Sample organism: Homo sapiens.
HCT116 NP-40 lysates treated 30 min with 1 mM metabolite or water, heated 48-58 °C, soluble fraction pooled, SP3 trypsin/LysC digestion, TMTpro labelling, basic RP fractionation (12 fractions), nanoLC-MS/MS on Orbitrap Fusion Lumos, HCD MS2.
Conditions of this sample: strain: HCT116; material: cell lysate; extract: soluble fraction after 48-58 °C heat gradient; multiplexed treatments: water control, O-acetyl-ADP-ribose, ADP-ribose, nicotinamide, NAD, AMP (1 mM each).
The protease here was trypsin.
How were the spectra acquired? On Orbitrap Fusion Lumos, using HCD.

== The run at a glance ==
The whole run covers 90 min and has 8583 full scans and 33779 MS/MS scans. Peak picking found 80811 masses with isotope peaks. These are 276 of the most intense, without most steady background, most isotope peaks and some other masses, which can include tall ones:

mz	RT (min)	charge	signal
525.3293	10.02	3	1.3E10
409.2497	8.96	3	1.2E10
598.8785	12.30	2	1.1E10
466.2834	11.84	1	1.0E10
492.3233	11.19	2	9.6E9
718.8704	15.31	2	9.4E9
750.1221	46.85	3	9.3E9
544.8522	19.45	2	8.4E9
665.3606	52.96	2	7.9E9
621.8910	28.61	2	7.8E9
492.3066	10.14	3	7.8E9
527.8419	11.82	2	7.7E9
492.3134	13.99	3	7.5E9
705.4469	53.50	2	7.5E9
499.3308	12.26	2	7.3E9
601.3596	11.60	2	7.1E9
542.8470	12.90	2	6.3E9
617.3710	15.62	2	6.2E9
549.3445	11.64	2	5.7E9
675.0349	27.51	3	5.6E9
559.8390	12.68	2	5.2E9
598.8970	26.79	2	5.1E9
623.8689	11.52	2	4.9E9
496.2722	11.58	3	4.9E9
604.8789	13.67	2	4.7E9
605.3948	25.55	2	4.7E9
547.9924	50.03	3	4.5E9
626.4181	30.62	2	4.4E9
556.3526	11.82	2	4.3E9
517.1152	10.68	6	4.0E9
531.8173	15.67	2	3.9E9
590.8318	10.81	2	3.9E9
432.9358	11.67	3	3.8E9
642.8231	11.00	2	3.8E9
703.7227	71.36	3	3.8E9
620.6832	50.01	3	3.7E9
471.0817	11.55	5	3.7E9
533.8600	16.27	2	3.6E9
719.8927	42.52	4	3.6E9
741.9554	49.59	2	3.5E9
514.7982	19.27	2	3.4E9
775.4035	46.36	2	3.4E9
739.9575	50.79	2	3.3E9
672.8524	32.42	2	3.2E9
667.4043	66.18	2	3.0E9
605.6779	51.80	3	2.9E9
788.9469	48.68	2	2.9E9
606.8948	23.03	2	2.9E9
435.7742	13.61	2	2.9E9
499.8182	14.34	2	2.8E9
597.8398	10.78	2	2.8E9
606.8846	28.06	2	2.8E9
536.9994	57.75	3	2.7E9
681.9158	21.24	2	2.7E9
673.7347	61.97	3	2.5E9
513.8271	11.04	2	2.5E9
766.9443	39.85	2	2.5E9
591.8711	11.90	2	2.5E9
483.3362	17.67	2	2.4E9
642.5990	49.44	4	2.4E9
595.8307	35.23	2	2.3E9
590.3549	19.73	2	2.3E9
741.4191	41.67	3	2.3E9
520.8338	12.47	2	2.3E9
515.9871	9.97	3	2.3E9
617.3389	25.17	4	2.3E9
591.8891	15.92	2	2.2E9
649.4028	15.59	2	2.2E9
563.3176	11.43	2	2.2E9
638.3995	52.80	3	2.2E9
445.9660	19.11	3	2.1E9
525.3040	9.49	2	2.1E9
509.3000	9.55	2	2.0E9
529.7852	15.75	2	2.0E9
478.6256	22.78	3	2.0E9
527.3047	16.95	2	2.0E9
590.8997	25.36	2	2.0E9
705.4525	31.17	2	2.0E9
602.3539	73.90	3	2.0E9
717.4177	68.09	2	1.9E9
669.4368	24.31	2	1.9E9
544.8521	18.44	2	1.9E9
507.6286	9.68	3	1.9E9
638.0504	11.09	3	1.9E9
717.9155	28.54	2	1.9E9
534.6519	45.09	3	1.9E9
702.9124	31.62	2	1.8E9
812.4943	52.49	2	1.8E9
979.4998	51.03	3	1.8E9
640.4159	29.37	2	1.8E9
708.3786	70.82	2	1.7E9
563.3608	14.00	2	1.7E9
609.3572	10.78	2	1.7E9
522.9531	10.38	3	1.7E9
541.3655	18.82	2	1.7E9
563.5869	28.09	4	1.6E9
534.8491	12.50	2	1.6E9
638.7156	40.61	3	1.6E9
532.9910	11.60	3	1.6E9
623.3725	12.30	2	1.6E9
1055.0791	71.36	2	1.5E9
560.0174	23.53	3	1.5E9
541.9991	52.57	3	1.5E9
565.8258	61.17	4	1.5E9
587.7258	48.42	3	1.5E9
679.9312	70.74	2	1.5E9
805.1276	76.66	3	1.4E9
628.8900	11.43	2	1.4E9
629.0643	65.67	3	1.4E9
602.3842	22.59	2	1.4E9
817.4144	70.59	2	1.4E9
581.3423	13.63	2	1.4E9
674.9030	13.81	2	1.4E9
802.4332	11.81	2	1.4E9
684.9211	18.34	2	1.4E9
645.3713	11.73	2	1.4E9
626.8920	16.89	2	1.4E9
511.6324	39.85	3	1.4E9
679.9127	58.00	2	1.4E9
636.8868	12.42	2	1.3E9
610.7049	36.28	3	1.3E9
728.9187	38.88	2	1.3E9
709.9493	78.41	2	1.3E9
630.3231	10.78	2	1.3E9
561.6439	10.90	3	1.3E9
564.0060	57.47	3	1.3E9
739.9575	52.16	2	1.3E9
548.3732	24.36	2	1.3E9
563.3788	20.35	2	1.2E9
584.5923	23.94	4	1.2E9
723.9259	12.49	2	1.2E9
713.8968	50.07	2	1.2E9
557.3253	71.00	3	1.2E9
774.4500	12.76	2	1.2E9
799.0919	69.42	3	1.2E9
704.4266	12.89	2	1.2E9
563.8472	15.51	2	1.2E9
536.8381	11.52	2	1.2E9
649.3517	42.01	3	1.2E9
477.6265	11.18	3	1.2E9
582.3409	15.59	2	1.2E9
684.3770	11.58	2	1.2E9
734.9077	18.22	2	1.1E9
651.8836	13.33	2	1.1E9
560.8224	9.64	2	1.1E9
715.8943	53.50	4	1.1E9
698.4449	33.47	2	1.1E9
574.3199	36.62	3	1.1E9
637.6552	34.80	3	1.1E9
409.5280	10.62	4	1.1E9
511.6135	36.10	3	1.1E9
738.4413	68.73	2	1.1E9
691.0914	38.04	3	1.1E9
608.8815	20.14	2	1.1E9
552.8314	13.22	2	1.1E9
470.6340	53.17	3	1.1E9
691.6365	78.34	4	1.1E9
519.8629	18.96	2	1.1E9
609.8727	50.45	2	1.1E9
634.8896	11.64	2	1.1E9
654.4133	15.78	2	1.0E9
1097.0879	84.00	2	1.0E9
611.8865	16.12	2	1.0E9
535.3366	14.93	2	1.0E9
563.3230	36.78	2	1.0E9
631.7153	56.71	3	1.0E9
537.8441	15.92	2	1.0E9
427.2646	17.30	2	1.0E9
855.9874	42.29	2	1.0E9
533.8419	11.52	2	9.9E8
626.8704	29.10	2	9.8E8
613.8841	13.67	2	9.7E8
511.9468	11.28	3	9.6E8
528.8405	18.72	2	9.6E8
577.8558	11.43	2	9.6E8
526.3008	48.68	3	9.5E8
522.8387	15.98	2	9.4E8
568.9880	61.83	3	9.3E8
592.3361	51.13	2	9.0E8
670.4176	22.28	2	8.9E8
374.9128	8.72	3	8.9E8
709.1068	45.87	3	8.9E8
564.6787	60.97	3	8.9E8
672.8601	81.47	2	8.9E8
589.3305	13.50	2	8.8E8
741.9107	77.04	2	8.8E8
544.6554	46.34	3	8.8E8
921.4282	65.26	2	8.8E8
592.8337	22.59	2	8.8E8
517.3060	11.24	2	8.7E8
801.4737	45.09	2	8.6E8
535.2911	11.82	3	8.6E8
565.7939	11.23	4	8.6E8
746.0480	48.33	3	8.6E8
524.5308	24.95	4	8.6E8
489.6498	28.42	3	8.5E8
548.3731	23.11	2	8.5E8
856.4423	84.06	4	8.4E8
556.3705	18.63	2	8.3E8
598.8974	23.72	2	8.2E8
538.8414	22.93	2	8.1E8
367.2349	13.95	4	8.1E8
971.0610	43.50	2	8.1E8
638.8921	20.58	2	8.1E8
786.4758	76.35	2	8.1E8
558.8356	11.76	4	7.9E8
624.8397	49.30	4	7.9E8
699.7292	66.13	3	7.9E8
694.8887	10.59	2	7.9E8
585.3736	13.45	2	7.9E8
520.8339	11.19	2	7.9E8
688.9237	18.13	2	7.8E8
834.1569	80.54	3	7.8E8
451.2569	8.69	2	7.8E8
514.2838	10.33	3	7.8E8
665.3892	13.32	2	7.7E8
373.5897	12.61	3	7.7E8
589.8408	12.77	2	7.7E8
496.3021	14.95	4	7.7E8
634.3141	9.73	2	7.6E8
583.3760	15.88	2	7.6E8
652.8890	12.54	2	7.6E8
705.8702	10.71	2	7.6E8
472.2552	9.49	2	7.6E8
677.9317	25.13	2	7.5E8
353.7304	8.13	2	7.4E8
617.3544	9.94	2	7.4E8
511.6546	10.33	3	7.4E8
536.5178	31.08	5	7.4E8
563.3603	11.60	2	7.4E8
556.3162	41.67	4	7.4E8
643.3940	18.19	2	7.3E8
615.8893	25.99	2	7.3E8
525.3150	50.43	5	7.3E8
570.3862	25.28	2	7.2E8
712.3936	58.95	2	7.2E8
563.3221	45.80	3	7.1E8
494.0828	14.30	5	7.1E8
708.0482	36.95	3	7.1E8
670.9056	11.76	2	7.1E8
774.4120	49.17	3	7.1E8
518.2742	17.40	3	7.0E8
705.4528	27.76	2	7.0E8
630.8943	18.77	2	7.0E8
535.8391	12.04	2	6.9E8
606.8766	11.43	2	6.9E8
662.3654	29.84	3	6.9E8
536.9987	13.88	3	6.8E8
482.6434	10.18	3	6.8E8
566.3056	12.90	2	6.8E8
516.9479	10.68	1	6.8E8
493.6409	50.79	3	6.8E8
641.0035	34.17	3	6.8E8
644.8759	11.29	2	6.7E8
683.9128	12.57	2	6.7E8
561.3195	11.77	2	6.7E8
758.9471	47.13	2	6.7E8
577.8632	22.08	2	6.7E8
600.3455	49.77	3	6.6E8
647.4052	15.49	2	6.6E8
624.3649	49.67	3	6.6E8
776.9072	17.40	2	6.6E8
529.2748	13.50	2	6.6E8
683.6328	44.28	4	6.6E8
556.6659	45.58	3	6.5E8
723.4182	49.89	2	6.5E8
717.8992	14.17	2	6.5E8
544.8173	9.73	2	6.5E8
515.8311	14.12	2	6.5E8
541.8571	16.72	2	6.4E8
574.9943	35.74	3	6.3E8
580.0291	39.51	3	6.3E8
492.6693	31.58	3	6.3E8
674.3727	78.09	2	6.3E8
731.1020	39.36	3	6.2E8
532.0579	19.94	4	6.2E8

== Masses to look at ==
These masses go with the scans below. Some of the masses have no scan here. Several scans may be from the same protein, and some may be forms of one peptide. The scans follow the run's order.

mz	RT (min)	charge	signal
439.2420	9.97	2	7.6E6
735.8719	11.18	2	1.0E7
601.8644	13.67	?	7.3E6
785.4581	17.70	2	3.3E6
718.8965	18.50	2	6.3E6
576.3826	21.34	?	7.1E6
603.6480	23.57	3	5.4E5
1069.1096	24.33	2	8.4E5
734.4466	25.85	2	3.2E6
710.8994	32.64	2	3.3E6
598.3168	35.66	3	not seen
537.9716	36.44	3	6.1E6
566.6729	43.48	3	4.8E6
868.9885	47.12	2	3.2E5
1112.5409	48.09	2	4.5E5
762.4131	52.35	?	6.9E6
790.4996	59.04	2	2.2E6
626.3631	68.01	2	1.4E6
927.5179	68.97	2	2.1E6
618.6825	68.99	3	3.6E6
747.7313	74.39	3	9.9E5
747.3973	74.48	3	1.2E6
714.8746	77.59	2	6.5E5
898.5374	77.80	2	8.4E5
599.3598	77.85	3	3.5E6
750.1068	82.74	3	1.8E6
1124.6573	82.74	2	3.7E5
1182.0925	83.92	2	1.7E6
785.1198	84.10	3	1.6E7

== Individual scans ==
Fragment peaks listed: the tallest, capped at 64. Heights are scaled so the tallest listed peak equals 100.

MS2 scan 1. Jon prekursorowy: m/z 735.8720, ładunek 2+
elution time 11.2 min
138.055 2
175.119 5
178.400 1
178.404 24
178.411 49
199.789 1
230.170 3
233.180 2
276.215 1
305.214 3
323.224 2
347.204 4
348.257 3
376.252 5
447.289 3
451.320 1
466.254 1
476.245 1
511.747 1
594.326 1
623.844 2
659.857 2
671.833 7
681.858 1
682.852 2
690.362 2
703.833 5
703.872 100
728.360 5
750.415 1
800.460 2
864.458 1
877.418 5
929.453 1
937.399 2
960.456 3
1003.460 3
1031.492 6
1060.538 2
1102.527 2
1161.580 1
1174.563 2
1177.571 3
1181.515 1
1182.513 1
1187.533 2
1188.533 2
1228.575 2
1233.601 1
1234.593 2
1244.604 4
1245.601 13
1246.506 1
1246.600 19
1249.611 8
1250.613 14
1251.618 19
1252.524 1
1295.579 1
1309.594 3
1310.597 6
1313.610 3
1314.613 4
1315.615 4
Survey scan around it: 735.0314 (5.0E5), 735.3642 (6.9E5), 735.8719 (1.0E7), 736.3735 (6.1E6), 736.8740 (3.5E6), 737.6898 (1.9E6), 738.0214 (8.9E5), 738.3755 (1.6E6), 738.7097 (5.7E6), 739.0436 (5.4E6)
Proposed peptide: no confident match

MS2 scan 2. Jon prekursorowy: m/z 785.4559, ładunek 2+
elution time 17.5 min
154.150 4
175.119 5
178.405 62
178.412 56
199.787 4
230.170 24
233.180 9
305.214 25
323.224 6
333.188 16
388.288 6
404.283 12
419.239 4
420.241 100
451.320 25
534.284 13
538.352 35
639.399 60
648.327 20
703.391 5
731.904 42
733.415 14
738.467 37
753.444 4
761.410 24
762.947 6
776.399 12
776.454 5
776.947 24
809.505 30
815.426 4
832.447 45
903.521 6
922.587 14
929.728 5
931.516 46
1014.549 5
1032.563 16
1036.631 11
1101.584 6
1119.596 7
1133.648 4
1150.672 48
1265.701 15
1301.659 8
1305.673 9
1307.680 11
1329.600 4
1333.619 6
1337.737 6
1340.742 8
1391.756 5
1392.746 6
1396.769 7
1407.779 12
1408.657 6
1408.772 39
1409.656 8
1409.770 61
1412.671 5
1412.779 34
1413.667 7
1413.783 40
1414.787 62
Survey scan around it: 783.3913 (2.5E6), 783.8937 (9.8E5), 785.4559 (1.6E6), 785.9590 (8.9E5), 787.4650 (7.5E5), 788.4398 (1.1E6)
Proposed peptide: [TMTpro]-N[Deamidated]NNLAVTSK[TMTpro]
Est. probability: 99%
From: V-type proton ATPase subunit C 1 (ATP6V1C1, P21283)
Ions assigned: whole tag 305.214, b1 420.241, y1 451.320, b2 534.284, y2 538.352, y3 639.399, b3 648.327, a4 733.415, y4 738.467, b4 761.410, precursor-H2O^2 776.454, precursor-NH3^2 776.947, y5 809.505, b5-NH3 815.426, b5 832.447, a6 903.521, y6 922.587, b6 931.516, b7-H2O 1014.549, b7 1032.563, y7 1036.631, b8-H2O 1101.584, b8 1119.596, y8-NH3 1133.648, y8 1150.672

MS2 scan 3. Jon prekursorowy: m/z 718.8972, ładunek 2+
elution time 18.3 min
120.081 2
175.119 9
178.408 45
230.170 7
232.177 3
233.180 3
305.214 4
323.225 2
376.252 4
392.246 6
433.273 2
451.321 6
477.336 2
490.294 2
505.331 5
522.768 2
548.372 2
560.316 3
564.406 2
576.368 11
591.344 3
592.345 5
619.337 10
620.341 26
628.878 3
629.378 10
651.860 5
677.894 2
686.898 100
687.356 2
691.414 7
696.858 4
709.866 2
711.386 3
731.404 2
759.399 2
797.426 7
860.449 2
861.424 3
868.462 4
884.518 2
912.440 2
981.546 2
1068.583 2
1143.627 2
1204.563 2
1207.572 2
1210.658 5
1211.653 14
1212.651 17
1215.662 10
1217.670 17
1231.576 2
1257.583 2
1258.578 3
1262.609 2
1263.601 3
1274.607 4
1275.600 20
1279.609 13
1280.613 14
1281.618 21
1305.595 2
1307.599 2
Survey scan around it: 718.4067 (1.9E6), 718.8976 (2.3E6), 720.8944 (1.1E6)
Proposed peptide: [TMTpro]-SLAPGM[Oxidation]ALGSGR
Est. probability: 90%
From: Ladinin-1 (LAD1, O00515)
Ions assigned: y1 175.119, whole tag 305.214, b1 392.246, a2 477.336, b2 505.331, a3 548.372, y6 560.316, b3 576.368, precursor-CH4SO^2 686.898, y9-CH4SO 797.426, y9 861.424, y10-CH4SO 868.462, b7-CH4SO 884.518, y11-CH4SO 981.546

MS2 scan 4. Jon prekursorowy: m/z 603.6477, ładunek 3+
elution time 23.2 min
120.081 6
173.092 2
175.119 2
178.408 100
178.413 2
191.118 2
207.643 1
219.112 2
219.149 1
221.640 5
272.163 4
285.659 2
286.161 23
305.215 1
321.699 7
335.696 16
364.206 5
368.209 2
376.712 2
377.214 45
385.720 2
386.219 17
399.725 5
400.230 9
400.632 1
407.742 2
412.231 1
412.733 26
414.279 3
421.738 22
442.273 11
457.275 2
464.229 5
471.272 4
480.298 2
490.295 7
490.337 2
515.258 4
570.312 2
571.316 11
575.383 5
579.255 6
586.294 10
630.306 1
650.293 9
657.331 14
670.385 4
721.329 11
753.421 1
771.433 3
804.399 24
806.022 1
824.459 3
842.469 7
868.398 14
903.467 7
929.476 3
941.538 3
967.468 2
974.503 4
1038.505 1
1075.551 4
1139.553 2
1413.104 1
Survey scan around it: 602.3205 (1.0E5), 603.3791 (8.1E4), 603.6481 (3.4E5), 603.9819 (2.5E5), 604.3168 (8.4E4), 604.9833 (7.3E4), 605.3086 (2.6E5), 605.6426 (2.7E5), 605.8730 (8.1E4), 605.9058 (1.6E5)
Proposed peptide: [TMTpro]-HEVTAVFAADAM[Oxidation]AR
Est. probability: 99%
From: 2-hydroxyacyl-CoA lyase 2 (ILVBL, A1L0T0)
Ions assigned: imm(F) 120.081, internal TA 173.092, y1 175.119, internal FA-CO 191.118, internal FA 219.112, b1^2 221.640, b2^2 286.161, whole tag 305.215, b3^2 335.696, b4-H2O^2 377.214, b4^2 386.219, y4-CH4SO 400.230, b5-H2O^2 412.733, a1 414.279, b5^2 421.738, b1 442.273, y4 464.229, b6^2 471.272, y5-CH4SO 515.258, b2 571.316, y5 579.255, y6-CH4SO 586.294, y6 650.293, y7-CH4SO 657.331, b3 670.385, y7 721.329, b4-H2O 753.421, b4 771.433, y8-CH4SO 804.399, b5-H2O 824.459, b5 842.469, y8 868.398, y9-CH4SO 903.467, b6 941.538, y9 967.468, y10-CH4SO 974.503, y10 1038.505, y11-CH4SO 1075.551, y11 1139.553

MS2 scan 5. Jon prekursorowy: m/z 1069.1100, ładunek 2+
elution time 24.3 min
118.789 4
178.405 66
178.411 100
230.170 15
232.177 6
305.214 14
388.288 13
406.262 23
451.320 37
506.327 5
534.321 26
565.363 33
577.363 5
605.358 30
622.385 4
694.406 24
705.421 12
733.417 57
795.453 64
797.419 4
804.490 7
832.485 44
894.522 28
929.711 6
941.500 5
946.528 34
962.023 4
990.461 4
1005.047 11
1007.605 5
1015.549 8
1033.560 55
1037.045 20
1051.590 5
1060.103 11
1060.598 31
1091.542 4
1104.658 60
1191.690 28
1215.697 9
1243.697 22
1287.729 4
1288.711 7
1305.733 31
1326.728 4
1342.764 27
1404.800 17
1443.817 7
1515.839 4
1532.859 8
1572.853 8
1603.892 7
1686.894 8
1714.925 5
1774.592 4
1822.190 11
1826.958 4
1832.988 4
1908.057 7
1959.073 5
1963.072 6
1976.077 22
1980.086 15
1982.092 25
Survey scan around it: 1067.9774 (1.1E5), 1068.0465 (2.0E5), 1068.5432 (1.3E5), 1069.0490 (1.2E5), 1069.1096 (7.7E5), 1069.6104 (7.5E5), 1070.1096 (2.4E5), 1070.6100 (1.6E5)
Proposed peptide: [TMTpro]-TQAQVNSPIVTENK[TMTpro]
Est. probability: 99%
From: Rho GTPase-activating protein 32 (ARHGAP32, A7KAX9)
Ions assigned: whole tag 305.214, b1 406.262, y1 451.320, a2 506.327, b2 534.321, y2 565.363, a3 577.363, b3 605.358, y3 694.406, a4 705.421, b4 733.417, y4 795.453, a5 804.490, b5 832.485, y5 894.522, b6 946.528, y6 1007.605, b7-H2O 1015.549, b7 1033.560, precursor-H2O^2 1060.103, precursor-NH3^2 1060.598, y7 1104.658, y8 1191.690, a9 1215.697, b9 1243.697, y9-H2O 1287.729, y9-NH3 1288.711, y9 1305.733, b10 1342.764, y10 1404.800, b11 1443.817, y11-NH3 1515.839, y11 1532.859, b12 1572.853, y12 1603.892, b13 1686.894, y13-NH3 1714.925

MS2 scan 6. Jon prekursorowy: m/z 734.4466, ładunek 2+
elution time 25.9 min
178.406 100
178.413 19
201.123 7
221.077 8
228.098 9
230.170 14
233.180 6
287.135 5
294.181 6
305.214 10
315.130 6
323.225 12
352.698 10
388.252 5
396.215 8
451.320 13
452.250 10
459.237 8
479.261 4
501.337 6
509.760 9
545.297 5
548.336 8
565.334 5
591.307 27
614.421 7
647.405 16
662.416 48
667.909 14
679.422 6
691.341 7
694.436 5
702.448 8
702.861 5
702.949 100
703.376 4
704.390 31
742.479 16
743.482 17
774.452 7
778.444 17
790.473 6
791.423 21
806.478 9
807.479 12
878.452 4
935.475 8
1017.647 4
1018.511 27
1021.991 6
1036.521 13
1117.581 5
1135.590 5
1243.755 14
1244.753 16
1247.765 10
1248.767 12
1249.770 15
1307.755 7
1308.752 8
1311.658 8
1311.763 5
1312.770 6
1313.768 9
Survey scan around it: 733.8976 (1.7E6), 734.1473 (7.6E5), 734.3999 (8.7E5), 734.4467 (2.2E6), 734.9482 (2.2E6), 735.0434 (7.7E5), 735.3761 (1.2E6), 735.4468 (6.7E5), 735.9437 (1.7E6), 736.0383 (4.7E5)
Proposed peptide: [TMTpro]-M[Oxidation]LLQPNK[TMTpro]
Est. probability: 70%
From: V-type proton ATPase subunit C 1 (ATP6V1C1, P21283), if the peptide is right
Ions assigned: whole tag 305.214, y1 451.320, b1 452.250, b2-CH4SO 501.337, y2-NH3 548.336, b2 565.334, b3-CH4SO 614.421, y3 662.416, precursor-CH4SO^2 702.448, b4-CH4SO 742.479, y4 790.473, b4 806.478

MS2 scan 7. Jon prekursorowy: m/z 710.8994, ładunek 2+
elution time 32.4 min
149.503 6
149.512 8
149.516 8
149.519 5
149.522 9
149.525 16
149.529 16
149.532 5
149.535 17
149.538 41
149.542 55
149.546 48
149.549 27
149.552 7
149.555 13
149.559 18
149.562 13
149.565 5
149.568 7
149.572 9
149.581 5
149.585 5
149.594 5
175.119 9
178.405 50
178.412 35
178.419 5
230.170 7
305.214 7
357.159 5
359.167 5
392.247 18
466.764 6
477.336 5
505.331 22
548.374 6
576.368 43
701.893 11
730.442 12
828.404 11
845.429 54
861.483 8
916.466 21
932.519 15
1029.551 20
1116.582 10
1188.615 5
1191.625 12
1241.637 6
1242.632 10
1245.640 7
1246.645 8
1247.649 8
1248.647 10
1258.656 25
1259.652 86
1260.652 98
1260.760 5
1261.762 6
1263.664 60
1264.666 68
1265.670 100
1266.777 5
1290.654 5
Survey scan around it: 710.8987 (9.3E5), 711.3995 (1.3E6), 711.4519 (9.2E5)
Against scan 3, the neutral mass is about 16.00 Da lighter. The peaks in common include that scan's b1, b2, b3 and y1. Shifted by that mass: scan 3's y9 to 845.429.
Proposed peptide: [TMTpro]-SLAPGMALGSGR
Est. probability: 99%
From: Ladinin-1 (LAD1, O00515)
Ions assigned: y1 175.119, whole tag 305.214, internal APGM 357.159, y4-NH3 359.167, b1 392.247, a2 477.336, b2 505.331, a3 548.374, b3 576.368, precursor-H2O^2 701.893, b5 730.442, y9-NH3 828.404, y9 845.429, b6 861.483, y10 916.466, b7 932.519, y11 1029.551

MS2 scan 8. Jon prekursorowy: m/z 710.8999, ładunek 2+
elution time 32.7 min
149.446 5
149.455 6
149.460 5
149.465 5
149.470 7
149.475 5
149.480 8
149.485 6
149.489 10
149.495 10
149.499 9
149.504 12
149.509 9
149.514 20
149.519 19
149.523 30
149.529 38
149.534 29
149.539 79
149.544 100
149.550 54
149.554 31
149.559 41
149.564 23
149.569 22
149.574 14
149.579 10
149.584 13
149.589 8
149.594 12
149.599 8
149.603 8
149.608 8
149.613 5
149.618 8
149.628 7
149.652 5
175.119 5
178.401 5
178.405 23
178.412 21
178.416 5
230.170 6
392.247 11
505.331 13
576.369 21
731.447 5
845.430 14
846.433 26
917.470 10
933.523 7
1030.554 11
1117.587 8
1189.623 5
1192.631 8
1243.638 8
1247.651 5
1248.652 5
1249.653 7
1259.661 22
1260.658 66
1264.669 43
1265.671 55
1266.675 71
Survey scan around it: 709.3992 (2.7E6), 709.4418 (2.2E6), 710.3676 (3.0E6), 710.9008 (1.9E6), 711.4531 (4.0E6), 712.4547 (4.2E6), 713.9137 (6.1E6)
Same precursor as scan 7 and at about the same time. The peaks in common include that scan's b1, b2, b3, y1 and y9.
Proposed peptide: [TMTpro]-SLAPGMALGSGR
Est. probability: 90%
From: Ladinin-1 (LAD1, O00515)
Ions assigned: y1 175.119, b1 392.247, b2 505.331, b3 576.369, y9 845.430

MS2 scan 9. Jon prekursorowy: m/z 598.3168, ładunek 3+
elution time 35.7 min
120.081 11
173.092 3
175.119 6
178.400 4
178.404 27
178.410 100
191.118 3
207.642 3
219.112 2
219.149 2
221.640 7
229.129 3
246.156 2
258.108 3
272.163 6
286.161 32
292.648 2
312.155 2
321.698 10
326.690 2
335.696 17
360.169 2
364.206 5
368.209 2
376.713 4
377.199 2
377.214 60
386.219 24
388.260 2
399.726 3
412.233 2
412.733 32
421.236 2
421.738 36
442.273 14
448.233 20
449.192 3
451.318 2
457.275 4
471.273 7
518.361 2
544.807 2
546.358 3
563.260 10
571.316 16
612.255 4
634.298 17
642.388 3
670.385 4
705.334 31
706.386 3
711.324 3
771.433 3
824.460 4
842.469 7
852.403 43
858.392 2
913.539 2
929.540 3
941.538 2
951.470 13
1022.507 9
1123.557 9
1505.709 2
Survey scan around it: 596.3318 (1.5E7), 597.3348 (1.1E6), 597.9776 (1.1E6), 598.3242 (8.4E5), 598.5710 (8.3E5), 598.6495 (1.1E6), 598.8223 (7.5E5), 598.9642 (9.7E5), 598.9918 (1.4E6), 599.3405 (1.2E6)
Against scan 4, the neutral mass is about 15.99 Da lighter. The peaks in common include scan 4's b3^2, b4, b4^2, b5, b5^2, b6, b6^2 and y1. Moved by the same mass: that scan's y4 to 448.233, y5 to 563.260, y6 to 634.298, y7 to 705.334, y8 to 852.403.
Proposed peptide: [TMTpro]-HEVTAVFAADAMAR
Est. probability: 99%
From: 2-hydroxyacyl-CoA lyase 2 (ILVBL, A1L0T0)
Ions assigned: imm(F) 120.081, internal TA 173.092, y1 175.119, internal FA-CO 191.118, internal FA 219.112, b1^2 221.640, y2-NH3 229.129, y2 246.156, internal AAD 258.108, b2^2 286.161, b3-H2O^2 326.690, b3^2 335.696, y3-NH3 360.169, y3 377.199, b4-H2O^2 377.214, b4^2 386.219, b5-H2O^2 412.733, b5^2 421.738, b1 442.273, y4 448.233, b6^2 471.273, b7^2 544.807, y5 563.260, b2 571.316, y6 634.298, a3 642.388, b3 670.385, y7 705.334, b4 771.433, b5-H2O 824.460, b5 842.469, y8 852.403, a6 913.539, b6 941.538, y9 951.470, y10 1022.507, y11 1123.557

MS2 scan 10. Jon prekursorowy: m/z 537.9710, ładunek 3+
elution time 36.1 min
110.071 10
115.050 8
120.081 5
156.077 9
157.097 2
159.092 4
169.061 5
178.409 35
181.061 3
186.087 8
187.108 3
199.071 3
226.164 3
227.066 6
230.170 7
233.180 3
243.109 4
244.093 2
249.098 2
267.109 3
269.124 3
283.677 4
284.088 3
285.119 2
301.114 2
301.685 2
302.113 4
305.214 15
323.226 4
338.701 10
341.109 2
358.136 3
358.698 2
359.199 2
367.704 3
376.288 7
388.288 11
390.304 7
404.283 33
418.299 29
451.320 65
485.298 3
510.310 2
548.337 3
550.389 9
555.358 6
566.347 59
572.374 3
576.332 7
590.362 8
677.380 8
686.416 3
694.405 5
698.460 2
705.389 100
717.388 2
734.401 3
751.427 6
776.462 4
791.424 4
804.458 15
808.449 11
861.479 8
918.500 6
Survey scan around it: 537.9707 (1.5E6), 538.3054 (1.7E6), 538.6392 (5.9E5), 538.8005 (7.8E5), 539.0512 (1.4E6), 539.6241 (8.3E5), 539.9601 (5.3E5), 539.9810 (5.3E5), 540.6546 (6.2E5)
Proposed peptide: [TMTpro]-VWDVGGQDK[TMTpro]
Est. probability: 99%
From: ADP-ribosylation factor 1 (ARF1, P84077) (or a close relative)
Ions assigned: internal GG 115.050, internal VG 157.097, imm(W) 159.092, internal GQ 186.087, y1^2 226.164, internal GGQ 243.109, internal QD 244.093, y2^2 283.677, internal GQD 301.114, internal WD 302.113, whole tag 305.214, y3-H2O^2 338.701, internal GGQD 358.136, y4-NH3^2 367.704, a1 376.288, b1 404.283, y1 451.320, y2-H2O 548.337, y2 566.347, b2 590.362, y3-NH3 677.380, y3 694.405, b3 705.389, y4-NH3 734.401, y4 751.427, a4 776.462, y5-NH3 791.424, b4 804.458, y5 808.449, b5 861.479, b6 918.500

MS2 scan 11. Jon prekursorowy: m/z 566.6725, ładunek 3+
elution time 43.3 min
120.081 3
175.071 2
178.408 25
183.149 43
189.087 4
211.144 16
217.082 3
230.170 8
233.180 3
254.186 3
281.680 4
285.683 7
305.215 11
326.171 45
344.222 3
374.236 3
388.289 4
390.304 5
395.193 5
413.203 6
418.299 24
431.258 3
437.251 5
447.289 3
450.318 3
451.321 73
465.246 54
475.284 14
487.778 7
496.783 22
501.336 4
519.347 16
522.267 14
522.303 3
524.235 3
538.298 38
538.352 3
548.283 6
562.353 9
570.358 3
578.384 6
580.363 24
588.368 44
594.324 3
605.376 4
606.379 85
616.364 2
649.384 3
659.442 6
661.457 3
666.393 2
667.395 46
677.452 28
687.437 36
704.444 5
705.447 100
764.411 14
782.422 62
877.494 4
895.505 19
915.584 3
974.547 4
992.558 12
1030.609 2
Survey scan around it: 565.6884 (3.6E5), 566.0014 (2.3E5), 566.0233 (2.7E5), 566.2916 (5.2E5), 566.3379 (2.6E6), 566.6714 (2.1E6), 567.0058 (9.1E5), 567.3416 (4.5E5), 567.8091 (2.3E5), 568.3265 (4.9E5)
Proposed peptide: [TMTpro]-ITSVPLDSEK[TMTpro] selected as M+1
Est. probability: 99%
From: Rho GTPase-activating protein 32 (ARHGAP32, A7KAX9)
Ions assigned: internal PL-CO 183.149, internal TS 189.087, internal PL 211.144, internal SE 217.082, y2-H2O^2 281.680, whole tag 305.215, internal PLD 326.171, a1 390.304, internal PLDS 413.203, b1 418.299, y1 451.321, y6-H2O^2 487.778, y6^2 496.783, b2-H2O 501.336, b2 519.347, y2-H2O 562.353, a3 578.384, y2 580.363, b3-H2O 588.368, b3 606.379, y3-H2O 649.384, y3 667.395, a4 677.452, b4-H2O 687.437, b4 705.447, y4-H2O 764.411, y4 782.422, y5-H2O 877.494, y5 895.505, b6 915.584, y6-H2O 974.547, y6 992.558, b7 1030.609

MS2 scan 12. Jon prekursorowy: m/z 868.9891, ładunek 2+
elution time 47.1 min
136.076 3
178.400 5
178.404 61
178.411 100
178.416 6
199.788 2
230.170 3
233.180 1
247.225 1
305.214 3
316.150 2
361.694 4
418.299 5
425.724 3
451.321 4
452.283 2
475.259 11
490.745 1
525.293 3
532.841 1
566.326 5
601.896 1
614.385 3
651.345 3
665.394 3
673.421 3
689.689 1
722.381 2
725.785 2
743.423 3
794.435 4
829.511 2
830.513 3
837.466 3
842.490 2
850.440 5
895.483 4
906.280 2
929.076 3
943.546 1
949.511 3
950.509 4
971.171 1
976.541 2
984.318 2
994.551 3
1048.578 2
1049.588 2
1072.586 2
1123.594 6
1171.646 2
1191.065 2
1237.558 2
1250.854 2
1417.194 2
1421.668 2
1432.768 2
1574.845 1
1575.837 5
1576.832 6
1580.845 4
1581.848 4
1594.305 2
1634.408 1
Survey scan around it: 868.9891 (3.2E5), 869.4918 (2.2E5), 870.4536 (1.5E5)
Proposed peptide: [TMTpro]-FNVETVEYK[TMTpro]
Est. probability: 90%
From: ADP-ribosylation factor 1 (ARF1, P84077) (or a close relative)
Ions assigned: imm(Y) 136.076, whole tag 305.214, y1 451.321, b1 452.283, b2 566.326, y2 614.385, b3 665.394, y3 743.423, b4 794.435, y4 842.490, b5 895.483, y5 943.546, b6-H2O 976.541, b6 994.551, y6 1072.586, b7 1123.594, y7 1171.646

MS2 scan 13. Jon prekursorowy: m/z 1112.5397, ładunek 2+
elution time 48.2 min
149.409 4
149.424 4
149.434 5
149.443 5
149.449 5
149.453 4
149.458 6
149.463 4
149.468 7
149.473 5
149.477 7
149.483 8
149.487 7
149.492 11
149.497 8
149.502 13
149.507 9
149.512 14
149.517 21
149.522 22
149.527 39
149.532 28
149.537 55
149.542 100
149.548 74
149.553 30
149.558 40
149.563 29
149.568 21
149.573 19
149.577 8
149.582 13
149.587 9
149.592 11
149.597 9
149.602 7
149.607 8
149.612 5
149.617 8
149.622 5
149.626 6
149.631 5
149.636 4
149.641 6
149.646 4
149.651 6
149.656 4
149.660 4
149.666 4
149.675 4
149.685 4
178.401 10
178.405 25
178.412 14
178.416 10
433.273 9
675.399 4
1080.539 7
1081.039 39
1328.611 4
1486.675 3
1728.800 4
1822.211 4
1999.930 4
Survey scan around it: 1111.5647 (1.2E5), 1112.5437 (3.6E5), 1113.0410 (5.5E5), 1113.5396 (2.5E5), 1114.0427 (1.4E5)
Proposed peptide: no peptide assigned

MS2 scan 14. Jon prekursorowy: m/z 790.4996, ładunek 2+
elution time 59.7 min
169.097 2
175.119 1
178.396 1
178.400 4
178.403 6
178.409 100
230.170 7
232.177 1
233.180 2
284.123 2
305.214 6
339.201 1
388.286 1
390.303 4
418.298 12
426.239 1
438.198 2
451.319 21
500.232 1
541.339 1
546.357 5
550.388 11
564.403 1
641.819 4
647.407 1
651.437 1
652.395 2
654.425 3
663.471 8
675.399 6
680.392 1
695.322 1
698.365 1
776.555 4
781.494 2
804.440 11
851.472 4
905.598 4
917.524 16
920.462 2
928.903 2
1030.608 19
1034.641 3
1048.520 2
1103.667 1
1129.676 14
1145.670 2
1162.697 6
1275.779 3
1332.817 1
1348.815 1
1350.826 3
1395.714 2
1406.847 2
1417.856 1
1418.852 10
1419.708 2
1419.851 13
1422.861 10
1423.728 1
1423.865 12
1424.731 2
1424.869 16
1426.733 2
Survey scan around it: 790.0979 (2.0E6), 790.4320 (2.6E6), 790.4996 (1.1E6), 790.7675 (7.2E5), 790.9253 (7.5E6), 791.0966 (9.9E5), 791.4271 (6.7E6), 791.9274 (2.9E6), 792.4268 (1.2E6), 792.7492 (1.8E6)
Proposed peptide: [TMTpro]-LQEELLVK[TMTpro]
Est. probability: 99%
From: A-kinase anchor protein 9 (AKAP9, Q99996)
Ions assigned: whole tag 305.214, a1 390.303, b1 418.298, y1 451.319, internal QEEL 500.232, b2 546.357, y2 550.388, a3 647.407, y3 663.471, b3 675.399, y4 776.555, precursor-H2O^2 781.494, b4 804.440, y5 905.598, b5 917.524, b6 1030.608, y6 1034.641, b7 1129.676, y7-NH3 1145.670, y7 1162.697

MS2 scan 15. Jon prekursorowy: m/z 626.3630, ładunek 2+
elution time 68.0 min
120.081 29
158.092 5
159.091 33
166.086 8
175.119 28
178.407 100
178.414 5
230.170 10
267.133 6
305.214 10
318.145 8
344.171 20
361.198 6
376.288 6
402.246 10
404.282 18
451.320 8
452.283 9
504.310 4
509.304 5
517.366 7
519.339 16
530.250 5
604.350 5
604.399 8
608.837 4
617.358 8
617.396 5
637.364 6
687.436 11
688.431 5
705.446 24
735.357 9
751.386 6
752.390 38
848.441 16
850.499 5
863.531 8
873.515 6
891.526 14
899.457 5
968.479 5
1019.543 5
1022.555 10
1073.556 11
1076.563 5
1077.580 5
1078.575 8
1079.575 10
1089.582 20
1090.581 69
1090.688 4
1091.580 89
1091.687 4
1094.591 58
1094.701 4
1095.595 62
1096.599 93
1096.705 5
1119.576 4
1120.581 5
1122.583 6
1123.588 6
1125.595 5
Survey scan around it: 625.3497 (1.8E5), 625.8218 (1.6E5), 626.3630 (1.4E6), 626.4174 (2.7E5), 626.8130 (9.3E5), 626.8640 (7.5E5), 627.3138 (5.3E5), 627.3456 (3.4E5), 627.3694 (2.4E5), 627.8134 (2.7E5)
Proposed peptide: [TMTpro]-VLSTWWR
Est. probability: 99%
From: Rho GTPase-activating protein 32 (ARHGAP32, A7KAX9)
Ions assigned: y1-NH3 158.092, imm(W) 159.091, y1 175.119, whole tag 305.214, y2-NH3 344.171, y2 361.198, a1 376.288, b1 404.282, b2 517.366, y3-NH3 530.250, b3 604.399, precursor-H2O^2 617.358, b4-H2O 687.436, b4 705.446, y5 735.357, y6 848.441, a5 863.531, b5-H2O 873.515, b5 891.526

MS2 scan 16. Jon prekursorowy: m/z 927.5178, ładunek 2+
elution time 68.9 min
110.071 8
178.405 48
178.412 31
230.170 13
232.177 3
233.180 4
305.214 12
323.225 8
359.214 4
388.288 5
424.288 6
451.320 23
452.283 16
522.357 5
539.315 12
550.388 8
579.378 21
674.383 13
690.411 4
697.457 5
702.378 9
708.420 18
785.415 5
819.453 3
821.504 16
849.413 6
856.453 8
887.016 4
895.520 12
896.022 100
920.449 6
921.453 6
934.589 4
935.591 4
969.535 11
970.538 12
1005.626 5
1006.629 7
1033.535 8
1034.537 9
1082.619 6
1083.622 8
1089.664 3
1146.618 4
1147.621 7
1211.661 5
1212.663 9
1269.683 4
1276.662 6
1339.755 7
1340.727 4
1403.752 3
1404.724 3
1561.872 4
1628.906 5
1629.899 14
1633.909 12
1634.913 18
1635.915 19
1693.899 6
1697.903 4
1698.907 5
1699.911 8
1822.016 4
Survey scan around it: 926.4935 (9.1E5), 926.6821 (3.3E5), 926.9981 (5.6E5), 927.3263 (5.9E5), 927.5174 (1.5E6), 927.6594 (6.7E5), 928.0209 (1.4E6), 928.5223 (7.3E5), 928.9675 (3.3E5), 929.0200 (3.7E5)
Proposed peptide: [TMTpro]-FSYM[Oxidation]AIIEGAK[TMTpro]
Est. probability: 99%
From: Tyrosine-protein phosphatase non-receptor type 2 (PTPN2, P17706)
Ions assigned: whole tag 305.214, a1 424.288, y1 451.320, b1 452.283, y2 522.357, b2 539.315, y3 579.378, a3 674.383, y4-H2O 690.411, b3 702.378, y4 708.420, b4-CH4SO 785.415, y5 821.504, b4 849.413, b5-CH4SO 856.453, precursor-CH4SO^2 895.520, b5 920.449, b5 13C 921.453, y6 934.589, y6 13C 935.591, b6-CH4SO 969.535, b6-CH4SO 13C 970.538, y7 1005.626, b6 1033.535, b6 13C 1034.537, b7-CH4SO 1082.619, b7-CH4SO 13C 1083.622, b7 1146.618, b8-CH4SO 1211.661

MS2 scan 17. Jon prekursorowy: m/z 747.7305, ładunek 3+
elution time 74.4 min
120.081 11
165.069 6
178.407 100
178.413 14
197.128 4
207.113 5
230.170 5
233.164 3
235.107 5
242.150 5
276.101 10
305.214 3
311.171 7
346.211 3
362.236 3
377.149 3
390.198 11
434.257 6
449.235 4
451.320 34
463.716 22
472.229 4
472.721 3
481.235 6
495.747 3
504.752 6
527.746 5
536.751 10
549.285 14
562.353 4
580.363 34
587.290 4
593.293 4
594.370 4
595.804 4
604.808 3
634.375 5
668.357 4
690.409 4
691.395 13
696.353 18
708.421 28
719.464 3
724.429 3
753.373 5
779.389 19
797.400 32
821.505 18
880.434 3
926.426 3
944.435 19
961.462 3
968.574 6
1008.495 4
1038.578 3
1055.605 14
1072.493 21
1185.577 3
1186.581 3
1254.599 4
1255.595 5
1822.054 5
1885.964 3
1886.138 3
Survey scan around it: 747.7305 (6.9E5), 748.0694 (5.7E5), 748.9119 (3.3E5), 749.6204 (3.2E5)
Proposed peptide: [TMTpro]-EDFTM[Oxidation]QISFLQEK[TMTpro] selected as M+1
Est. probability: 99%
From: A-kinase anchor protein 9 (AKAP9, Q99996)
Ions assigned: imm(F) 120.081, internal SF-CO 207.113, internal SF 235.107, internal QI 242.150, internal M[Oxidation]Q 276.101, whole tag 305.214, internal TM[Oxidation]Q 377.149, b1 434.257, y1 451.320, b2 549.285, y2-H2O 562.353, y2 580.363, a3 668.357, y3-H2O 690.409, y3-NH3 691.395, b3 696.353, y3 708.421, b4-H2O 779.389, b4 797.400, y4 821.505, b5-CH4SO 880.434, b5-H2O 926.426, b5 944.435, y5 968.574, b6-CH4SO 1008.495, y6-NH3 1038.578, y6 1055.605, b6 1072.493, b7 1185.577, b7 13C 1186.581, b8-H2O 1254.599, b8-H2O 13C 1255.595

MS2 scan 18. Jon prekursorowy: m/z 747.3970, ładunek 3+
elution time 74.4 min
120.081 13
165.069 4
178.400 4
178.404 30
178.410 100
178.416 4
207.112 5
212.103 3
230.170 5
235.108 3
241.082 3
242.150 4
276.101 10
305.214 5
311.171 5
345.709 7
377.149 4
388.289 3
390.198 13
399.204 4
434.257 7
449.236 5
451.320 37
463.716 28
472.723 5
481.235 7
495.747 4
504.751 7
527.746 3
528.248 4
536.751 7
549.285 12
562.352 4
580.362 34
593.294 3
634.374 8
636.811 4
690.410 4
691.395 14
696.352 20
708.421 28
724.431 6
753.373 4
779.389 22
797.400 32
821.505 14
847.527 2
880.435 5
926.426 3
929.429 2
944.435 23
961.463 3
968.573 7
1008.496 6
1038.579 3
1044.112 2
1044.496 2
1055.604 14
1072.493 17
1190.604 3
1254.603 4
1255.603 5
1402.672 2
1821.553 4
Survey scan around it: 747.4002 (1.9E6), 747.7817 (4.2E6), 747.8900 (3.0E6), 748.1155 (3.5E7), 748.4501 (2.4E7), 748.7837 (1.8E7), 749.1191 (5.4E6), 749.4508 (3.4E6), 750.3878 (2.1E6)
Proposed peptide: [TMTpro]-EDFTM[Oxidation]QISFLQEK[TMTpro]
Est. probability: 99%
From: A-kinase anchor protein 9 (AKAP9, Q99996)
Ions assigned: imm(F) 120.081, internal SF-CO 207.112, internal SF 235.108, internal QI 242.150, internal M[Oxidation]Q 276.101, whole tag 305.214, y3-H2O^2 345.709, internal TM[Oxidation]Q 377.149, b1 434.257, y1 451.320, b2 549.285, y2-H2O 562.352, y2 580.362, y3-H2O 690.410, y3-NH3 691.395, b3 696.352, y3 708.421, b4-H2O 779.389, b4 797.400, y4 821.505, b5-CH4SO 880.435, b5-H2O 926.426, b5 944.435, y5 968.573, b6-CH4SO 1008.496, y6-NH3 1038.579, a6 1044.496, y6 1055.604, b6 1072.493, b8-H2O 1254.603, b8-H2O 13C 1255.603

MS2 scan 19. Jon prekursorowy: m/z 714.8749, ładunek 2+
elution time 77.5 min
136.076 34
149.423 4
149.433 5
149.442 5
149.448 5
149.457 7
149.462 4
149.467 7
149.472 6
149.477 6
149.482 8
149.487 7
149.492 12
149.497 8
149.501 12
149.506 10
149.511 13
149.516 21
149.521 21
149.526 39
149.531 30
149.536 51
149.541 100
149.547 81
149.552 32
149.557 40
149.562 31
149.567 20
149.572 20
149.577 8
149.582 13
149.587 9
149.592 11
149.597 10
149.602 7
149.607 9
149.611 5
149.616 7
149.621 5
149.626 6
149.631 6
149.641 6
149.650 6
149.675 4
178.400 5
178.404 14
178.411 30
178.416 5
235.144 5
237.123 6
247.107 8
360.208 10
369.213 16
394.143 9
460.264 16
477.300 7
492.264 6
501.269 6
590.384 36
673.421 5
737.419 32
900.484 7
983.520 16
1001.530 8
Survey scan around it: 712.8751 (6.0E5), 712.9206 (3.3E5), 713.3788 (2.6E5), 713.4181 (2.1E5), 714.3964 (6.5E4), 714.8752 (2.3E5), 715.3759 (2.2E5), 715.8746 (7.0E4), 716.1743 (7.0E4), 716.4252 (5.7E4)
Proposed peptide: [TMTpro]-ATLM[Oxidation]YTYVF
Est. probability: 70%
From: E3 ubiquitin-protein ligase ARIH1 (ARIH1, Q9Y4X5), if the peptide is right
Ions assigned: imm(Y) 136.076, b2 477.300, b3 590.384, b4-CH4SO 673.421, b4 737.419, b5 900.484, b6-H2O 983.520, b6 1001.530

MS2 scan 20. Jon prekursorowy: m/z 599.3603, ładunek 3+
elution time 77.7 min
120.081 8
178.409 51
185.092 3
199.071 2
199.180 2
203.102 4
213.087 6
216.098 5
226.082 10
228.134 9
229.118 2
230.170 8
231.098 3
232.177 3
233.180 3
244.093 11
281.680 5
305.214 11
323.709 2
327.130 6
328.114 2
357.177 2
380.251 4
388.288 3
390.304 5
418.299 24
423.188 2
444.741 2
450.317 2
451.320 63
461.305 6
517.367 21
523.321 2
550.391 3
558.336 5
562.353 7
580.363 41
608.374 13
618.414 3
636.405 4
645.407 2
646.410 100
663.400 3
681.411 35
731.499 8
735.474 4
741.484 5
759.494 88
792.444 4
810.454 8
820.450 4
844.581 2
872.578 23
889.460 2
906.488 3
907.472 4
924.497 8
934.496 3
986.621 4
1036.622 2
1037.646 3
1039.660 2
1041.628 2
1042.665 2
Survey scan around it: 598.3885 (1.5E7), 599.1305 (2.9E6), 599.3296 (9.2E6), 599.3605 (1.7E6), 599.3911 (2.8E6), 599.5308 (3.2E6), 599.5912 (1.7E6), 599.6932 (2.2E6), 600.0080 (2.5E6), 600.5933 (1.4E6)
Proposed peptide: [TMTpro]-IVELLNETEK[TMTpro]
Est. probability: 99%
From: A-kinase anchor protein 9 (AKAP9, Q99996)
Ions assigned: internal ET-CO 203.102, internal ET-H2O 213.087, internal NE-CO 216.098, internal NE-H2O 226.082, internal LN 228.134, internal VE 229.118, internal ET 231.098, internal NE 244.093, y2-H2O^2 281.680, whole tag 305.214, internal LNE 357.177, a1 390.304, b1 418.299, y1 451.320, b2 517.367, y2-H2O 562.353, y2 580.363, a3 618.414, b3 646.410, y3-H2O 663.400, y3 681.411, a4 731.499, b4-H2O 741.484, b4 759.494, y4-H2O 792.444, y4 810.454, a5 844.581, b5 872.578, y5-H2O 906.488, y5-NH3 907.472, y5 924.497, b6 986.621

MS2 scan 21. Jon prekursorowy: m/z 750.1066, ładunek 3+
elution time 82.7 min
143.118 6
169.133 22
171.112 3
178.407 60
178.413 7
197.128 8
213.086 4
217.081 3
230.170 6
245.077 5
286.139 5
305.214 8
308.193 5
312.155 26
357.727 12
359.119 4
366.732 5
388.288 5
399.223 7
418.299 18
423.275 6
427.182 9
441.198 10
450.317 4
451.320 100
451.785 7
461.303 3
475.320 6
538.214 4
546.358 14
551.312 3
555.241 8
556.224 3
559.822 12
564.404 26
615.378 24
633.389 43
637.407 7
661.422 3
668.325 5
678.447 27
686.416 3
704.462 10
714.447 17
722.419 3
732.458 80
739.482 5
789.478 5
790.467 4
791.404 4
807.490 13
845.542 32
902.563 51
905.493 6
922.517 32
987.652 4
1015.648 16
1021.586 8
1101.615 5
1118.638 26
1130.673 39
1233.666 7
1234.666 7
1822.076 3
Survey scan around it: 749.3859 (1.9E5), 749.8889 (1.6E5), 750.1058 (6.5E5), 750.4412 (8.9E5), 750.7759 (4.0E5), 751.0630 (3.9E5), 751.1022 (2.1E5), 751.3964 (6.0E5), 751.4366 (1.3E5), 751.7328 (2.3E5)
Proposed peptide: [TMTpro]-LGASVIGIDPVDENIK[TMTpro]
Est. probability: 99%
From: Ubiquinone biosynthesis O-methyltransferase, mitochondrial (COQ3, Q9NZJ6)
Ions assigned: internal IG-CO 143.118, internal PV-CO 169.133, internal IG 171.112, internal PV 197.128, internal DP 213.086, internal DE-CO 217.081, internal DE 245.077, internal GID 286.139, whole tag 305.214, internal DPV 312.155, internal DEN 359.119, internal IGID 399.223, b1 418.299, internal DPVD 427.182, internal PVDE 441.198, y1 451.320, b2 475.320, b3 546.358, y7-NH3^2 551.312, internal PVDEN 555.241, y7^2 559.822, y2 564.404, b4-H2O 615.378, b4 633.389, y3-NH3 661.422, internal PVDENI 668.325, y3 678.447, a5 704.462, b5-H2O 714.447, b5 732.458, y4-H2O 789.478, y4-NH3 790.467, y4 807.490, b6 845.542, b7 902.563, y5-NH3 905.493, y5 922.517, a8 987.652, b8 1015.648, y6 1021.586, y7-NH3 1101.615, y7 1118.638, b9 1130.673, y8 1233.666, y8 13C 1234.666

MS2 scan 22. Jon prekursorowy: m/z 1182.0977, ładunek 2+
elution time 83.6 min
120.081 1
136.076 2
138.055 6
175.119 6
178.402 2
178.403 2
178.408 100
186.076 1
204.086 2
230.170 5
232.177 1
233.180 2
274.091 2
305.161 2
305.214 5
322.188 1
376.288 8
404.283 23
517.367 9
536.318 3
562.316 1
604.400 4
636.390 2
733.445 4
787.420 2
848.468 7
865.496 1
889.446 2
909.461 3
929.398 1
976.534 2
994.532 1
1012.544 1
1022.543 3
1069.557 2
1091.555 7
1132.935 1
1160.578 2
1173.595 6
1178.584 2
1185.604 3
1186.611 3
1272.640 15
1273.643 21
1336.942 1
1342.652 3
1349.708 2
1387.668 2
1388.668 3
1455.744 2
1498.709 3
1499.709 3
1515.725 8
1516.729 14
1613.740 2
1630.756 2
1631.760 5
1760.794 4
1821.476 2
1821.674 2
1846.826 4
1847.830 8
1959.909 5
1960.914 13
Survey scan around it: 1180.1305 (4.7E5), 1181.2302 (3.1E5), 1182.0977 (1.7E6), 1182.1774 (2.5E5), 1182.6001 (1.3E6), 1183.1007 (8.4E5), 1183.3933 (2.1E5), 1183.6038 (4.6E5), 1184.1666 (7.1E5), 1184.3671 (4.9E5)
Proposed peptide: [TMTpro]-VLSEDQDSYLC[Carbamidomethyl]NVTLFR
Est. probability: 99%
From: V-type proton ATPase subunit C 1 (ATP6V1C1, P21283)
Ions assigned: imm(F) 120.081, imm(Y) 136.076, y1 175.119, y2-NH3 305.161, whole tag 305.214, y2 322.188, a1 376.288, b1 404.283, b2 517.367, y4 536.318, b3 604.400, b4 733.445, b5 848.468, y7 909.461, b6 976.534, y8 1022.543, b7 1091.555, b8-H2O 1160.578, b8 1178.584, y9 1185.604, y9 13C 1186.611, y10 1272.640, y10 13C 1273.643, y11 1387.668, y11 13C 1388.668, y12-NH3 1498.709, y12-NH3 13C 1499.709, y12 1515.725, y13-NH3 1613.740, y13 1630.756, y15 1846.826, y15 13C 1847.830, y16 1959.909

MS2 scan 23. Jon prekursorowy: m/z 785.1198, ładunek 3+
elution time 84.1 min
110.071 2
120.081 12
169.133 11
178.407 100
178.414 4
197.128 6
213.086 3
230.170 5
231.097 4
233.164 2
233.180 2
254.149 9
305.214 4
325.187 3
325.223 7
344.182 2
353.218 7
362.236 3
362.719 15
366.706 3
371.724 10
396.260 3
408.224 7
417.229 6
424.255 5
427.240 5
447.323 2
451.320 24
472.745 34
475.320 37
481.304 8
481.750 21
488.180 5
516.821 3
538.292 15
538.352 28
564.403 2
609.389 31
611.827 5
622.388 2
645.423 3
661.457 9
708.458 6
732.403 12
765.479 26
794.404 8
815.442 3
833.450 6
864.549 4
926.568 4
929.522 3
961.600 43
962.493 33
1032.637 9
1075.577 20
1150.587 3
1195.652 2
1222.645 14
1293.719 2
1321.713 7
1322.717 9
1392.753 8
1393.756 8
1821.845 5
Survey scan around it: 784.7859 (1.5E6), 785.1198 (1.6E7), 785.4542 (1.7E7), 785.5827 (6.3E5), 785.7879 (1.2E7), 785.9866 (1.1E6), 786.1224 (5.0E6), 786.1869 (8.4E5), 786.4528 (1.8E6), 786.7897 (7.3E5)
Proposed peptide: [TMTpro]-GLPC[Carbamidomethyl]TELFVAPVGVASK[TMTpro]
Est. probability: 99%
From: Ladinin-1 (LAD1, O00515)
Ions assigned: imm(F) 120.081, internal PV-CO 169.133, internal PV 197.128, internal TE-H2O 213.086, internal TE 231.097, internal PVG 254.149, whole tag 305.214, internal APVG 325.187, internal TEL 344.182, internal PVGV 353.218, b1 362.236, internal PVGVA 424.255, a2 447.323, y1 451.320, b2 475.320, y7^2 481.304, internal PC[Carbamidomethyl]TE 488.180, y8^2 516.821, y2 538.352, y3 609.389, y4 708.458, b4 732.403, y5 765.479, b5-H2O 815.442, b5 833.450, y6 864.549, y7 961.600, b6 962.493, y8 1032.637, b7 1075.577, b8 1222.645, a9 1293.719, b9 1321.713, b9 13C 1322.717, b10 1392.753, b10 13C 1393.756

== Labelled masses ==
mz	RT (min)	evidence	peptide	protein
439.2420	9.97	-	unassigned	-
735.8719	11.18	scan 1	unassigned	-
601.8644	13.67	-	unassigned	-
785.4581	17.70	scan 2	[TMTpro]-N[Deamidated]NNLAVTSK[TMTpro]	ATP6V1C1
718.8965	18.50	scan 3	[TMTpro]-SLAPGM[Oxidation]ALGSGR	LAD1
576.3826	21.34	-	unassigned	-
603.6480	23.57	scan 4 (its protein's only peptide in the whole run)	[TMTpro]-HEVTAVFAADAM[Oxidation]AR	ILVBL (rests on one peptide)
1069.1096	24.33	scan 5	[TMTpro]-TQAQVNSPIVTENK[TMTpro]	ARHGAP32
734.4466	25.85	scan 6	[TMTpro]-M[Oxidation]LLQPNK[TMTpro] (uncertain)	ATP6V1C1, if the peptide is right
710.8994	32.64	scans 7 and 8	[TMTpro]-SLAPGMALGSGR	LAD1
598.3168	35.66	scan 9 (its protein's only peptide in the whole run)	[TMTpro]-HEVTAVFAADAMAR	ILVBL (rests on one peptide)
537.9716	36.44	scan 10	[TMTpro]-VWDVGGQDK[TMTpro]	ARF1 (or a close relative)
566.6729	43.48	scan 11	[TMTpro]-ITSVPLDSEK[TMTpro] selected as M+1	ARHGAP32
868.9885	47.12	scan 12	[TMTpro]-FNVETVEYK[TMTpro]	ARF1 (or a close relative)
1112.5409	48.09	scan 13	unassigned	-
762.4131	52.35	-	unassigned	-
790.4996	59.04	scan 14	[TMTpro]-LQEELLVK[TMTpro]	AKAP9
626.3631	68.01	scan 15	[TMTpro]-VLSTWWR	ARHGAP32
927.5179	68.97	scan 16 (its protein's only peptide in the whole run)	[TMTpro]-FSYM[Oxidation]AIIEGAK[TMTpro]	PTPN2 (rests on one peptide)
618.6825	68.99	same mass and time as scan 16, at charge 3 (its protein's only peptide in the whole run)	[TMTpro]-FSYM[Oxidation]AIIEGAK[TMTpro]	PTPN2 (rests on one peptide)
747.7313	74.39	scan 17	[TMTpro]-EDFTM[Oxidation]QISFLQEK[TMTpro] selected as M+1	AKAP9
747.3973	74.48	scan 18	[TMTpro]-EDFTM[Oxidation]QISFLQEK[TMTpro]	AKAP9
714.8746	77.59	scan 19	[TMTpro]-ATLM[Oxidation]YTYVF (uncertain)	ARIH1, if the peptide is right
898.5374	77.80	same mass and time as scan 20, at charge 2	[TMTpro]-IVELLNETEK[TMTpro]	AKAP9
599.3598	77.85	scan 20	[TMTpro]-IVELLNETEK[TMTpro]	AKAP9
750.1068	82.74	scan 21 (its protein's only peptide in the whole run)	[TMTpro]-LGASVIGIDPVDENIK[TMTpro]	COQ3 (rests on one peptide)
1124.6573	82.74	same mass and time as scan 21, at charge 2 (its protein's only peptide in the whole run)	[TMTpro]-LGASVIGIDPVDENIK[TMTpro]	COQ3 (rests on one peptide)
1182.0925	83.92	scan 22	[TMTpro]-VLSEDQDSYLC[Carbamidomethyl]NVTLFR	ATP6V1C1
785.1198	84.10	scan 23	[TMTpro]-GLPC[Carbamidomethyl]TELFVAPVGVASK[TMTpro]	LAD1

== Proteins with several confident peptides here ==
- Scans 2 and 22: 2 peptides of V-type proton ATPase subunit C 1 (ATP6V1C1, P21283). These scans cover residues 29-37 and 215-231 of its 382 residues. Scan 6 may belong here too.
- Scans 3, 7, 8 and 23: 2 peptides of Ladinin-1 (LAD1, O00515). These scans cover residues 242-253 and 425-441 of its 517 residues.
- Scans 5, 11 and 15: 3 peptides of Rho GTPase-activating protein 32 (ARHGAP32, A7KAX9). These scans cover residues 295-301, 607-620 and 1166-1175 of its 2087 residues.
- Scans 10 and 12: 2 peptides of ADP-ribosylation factor 1 (ARF1, P84077). These scans cover residues 51-59 and 65-73 of its 181 residues. Each could also come from a close relative.
- Scans 14, 17, 18 and 20: 3 peptides of A-kinase anchor protein 9 (AKAP9, Q99996). These scans cover residues 292-304, 2715-2722 and 3359-3368 of its 3907 residues.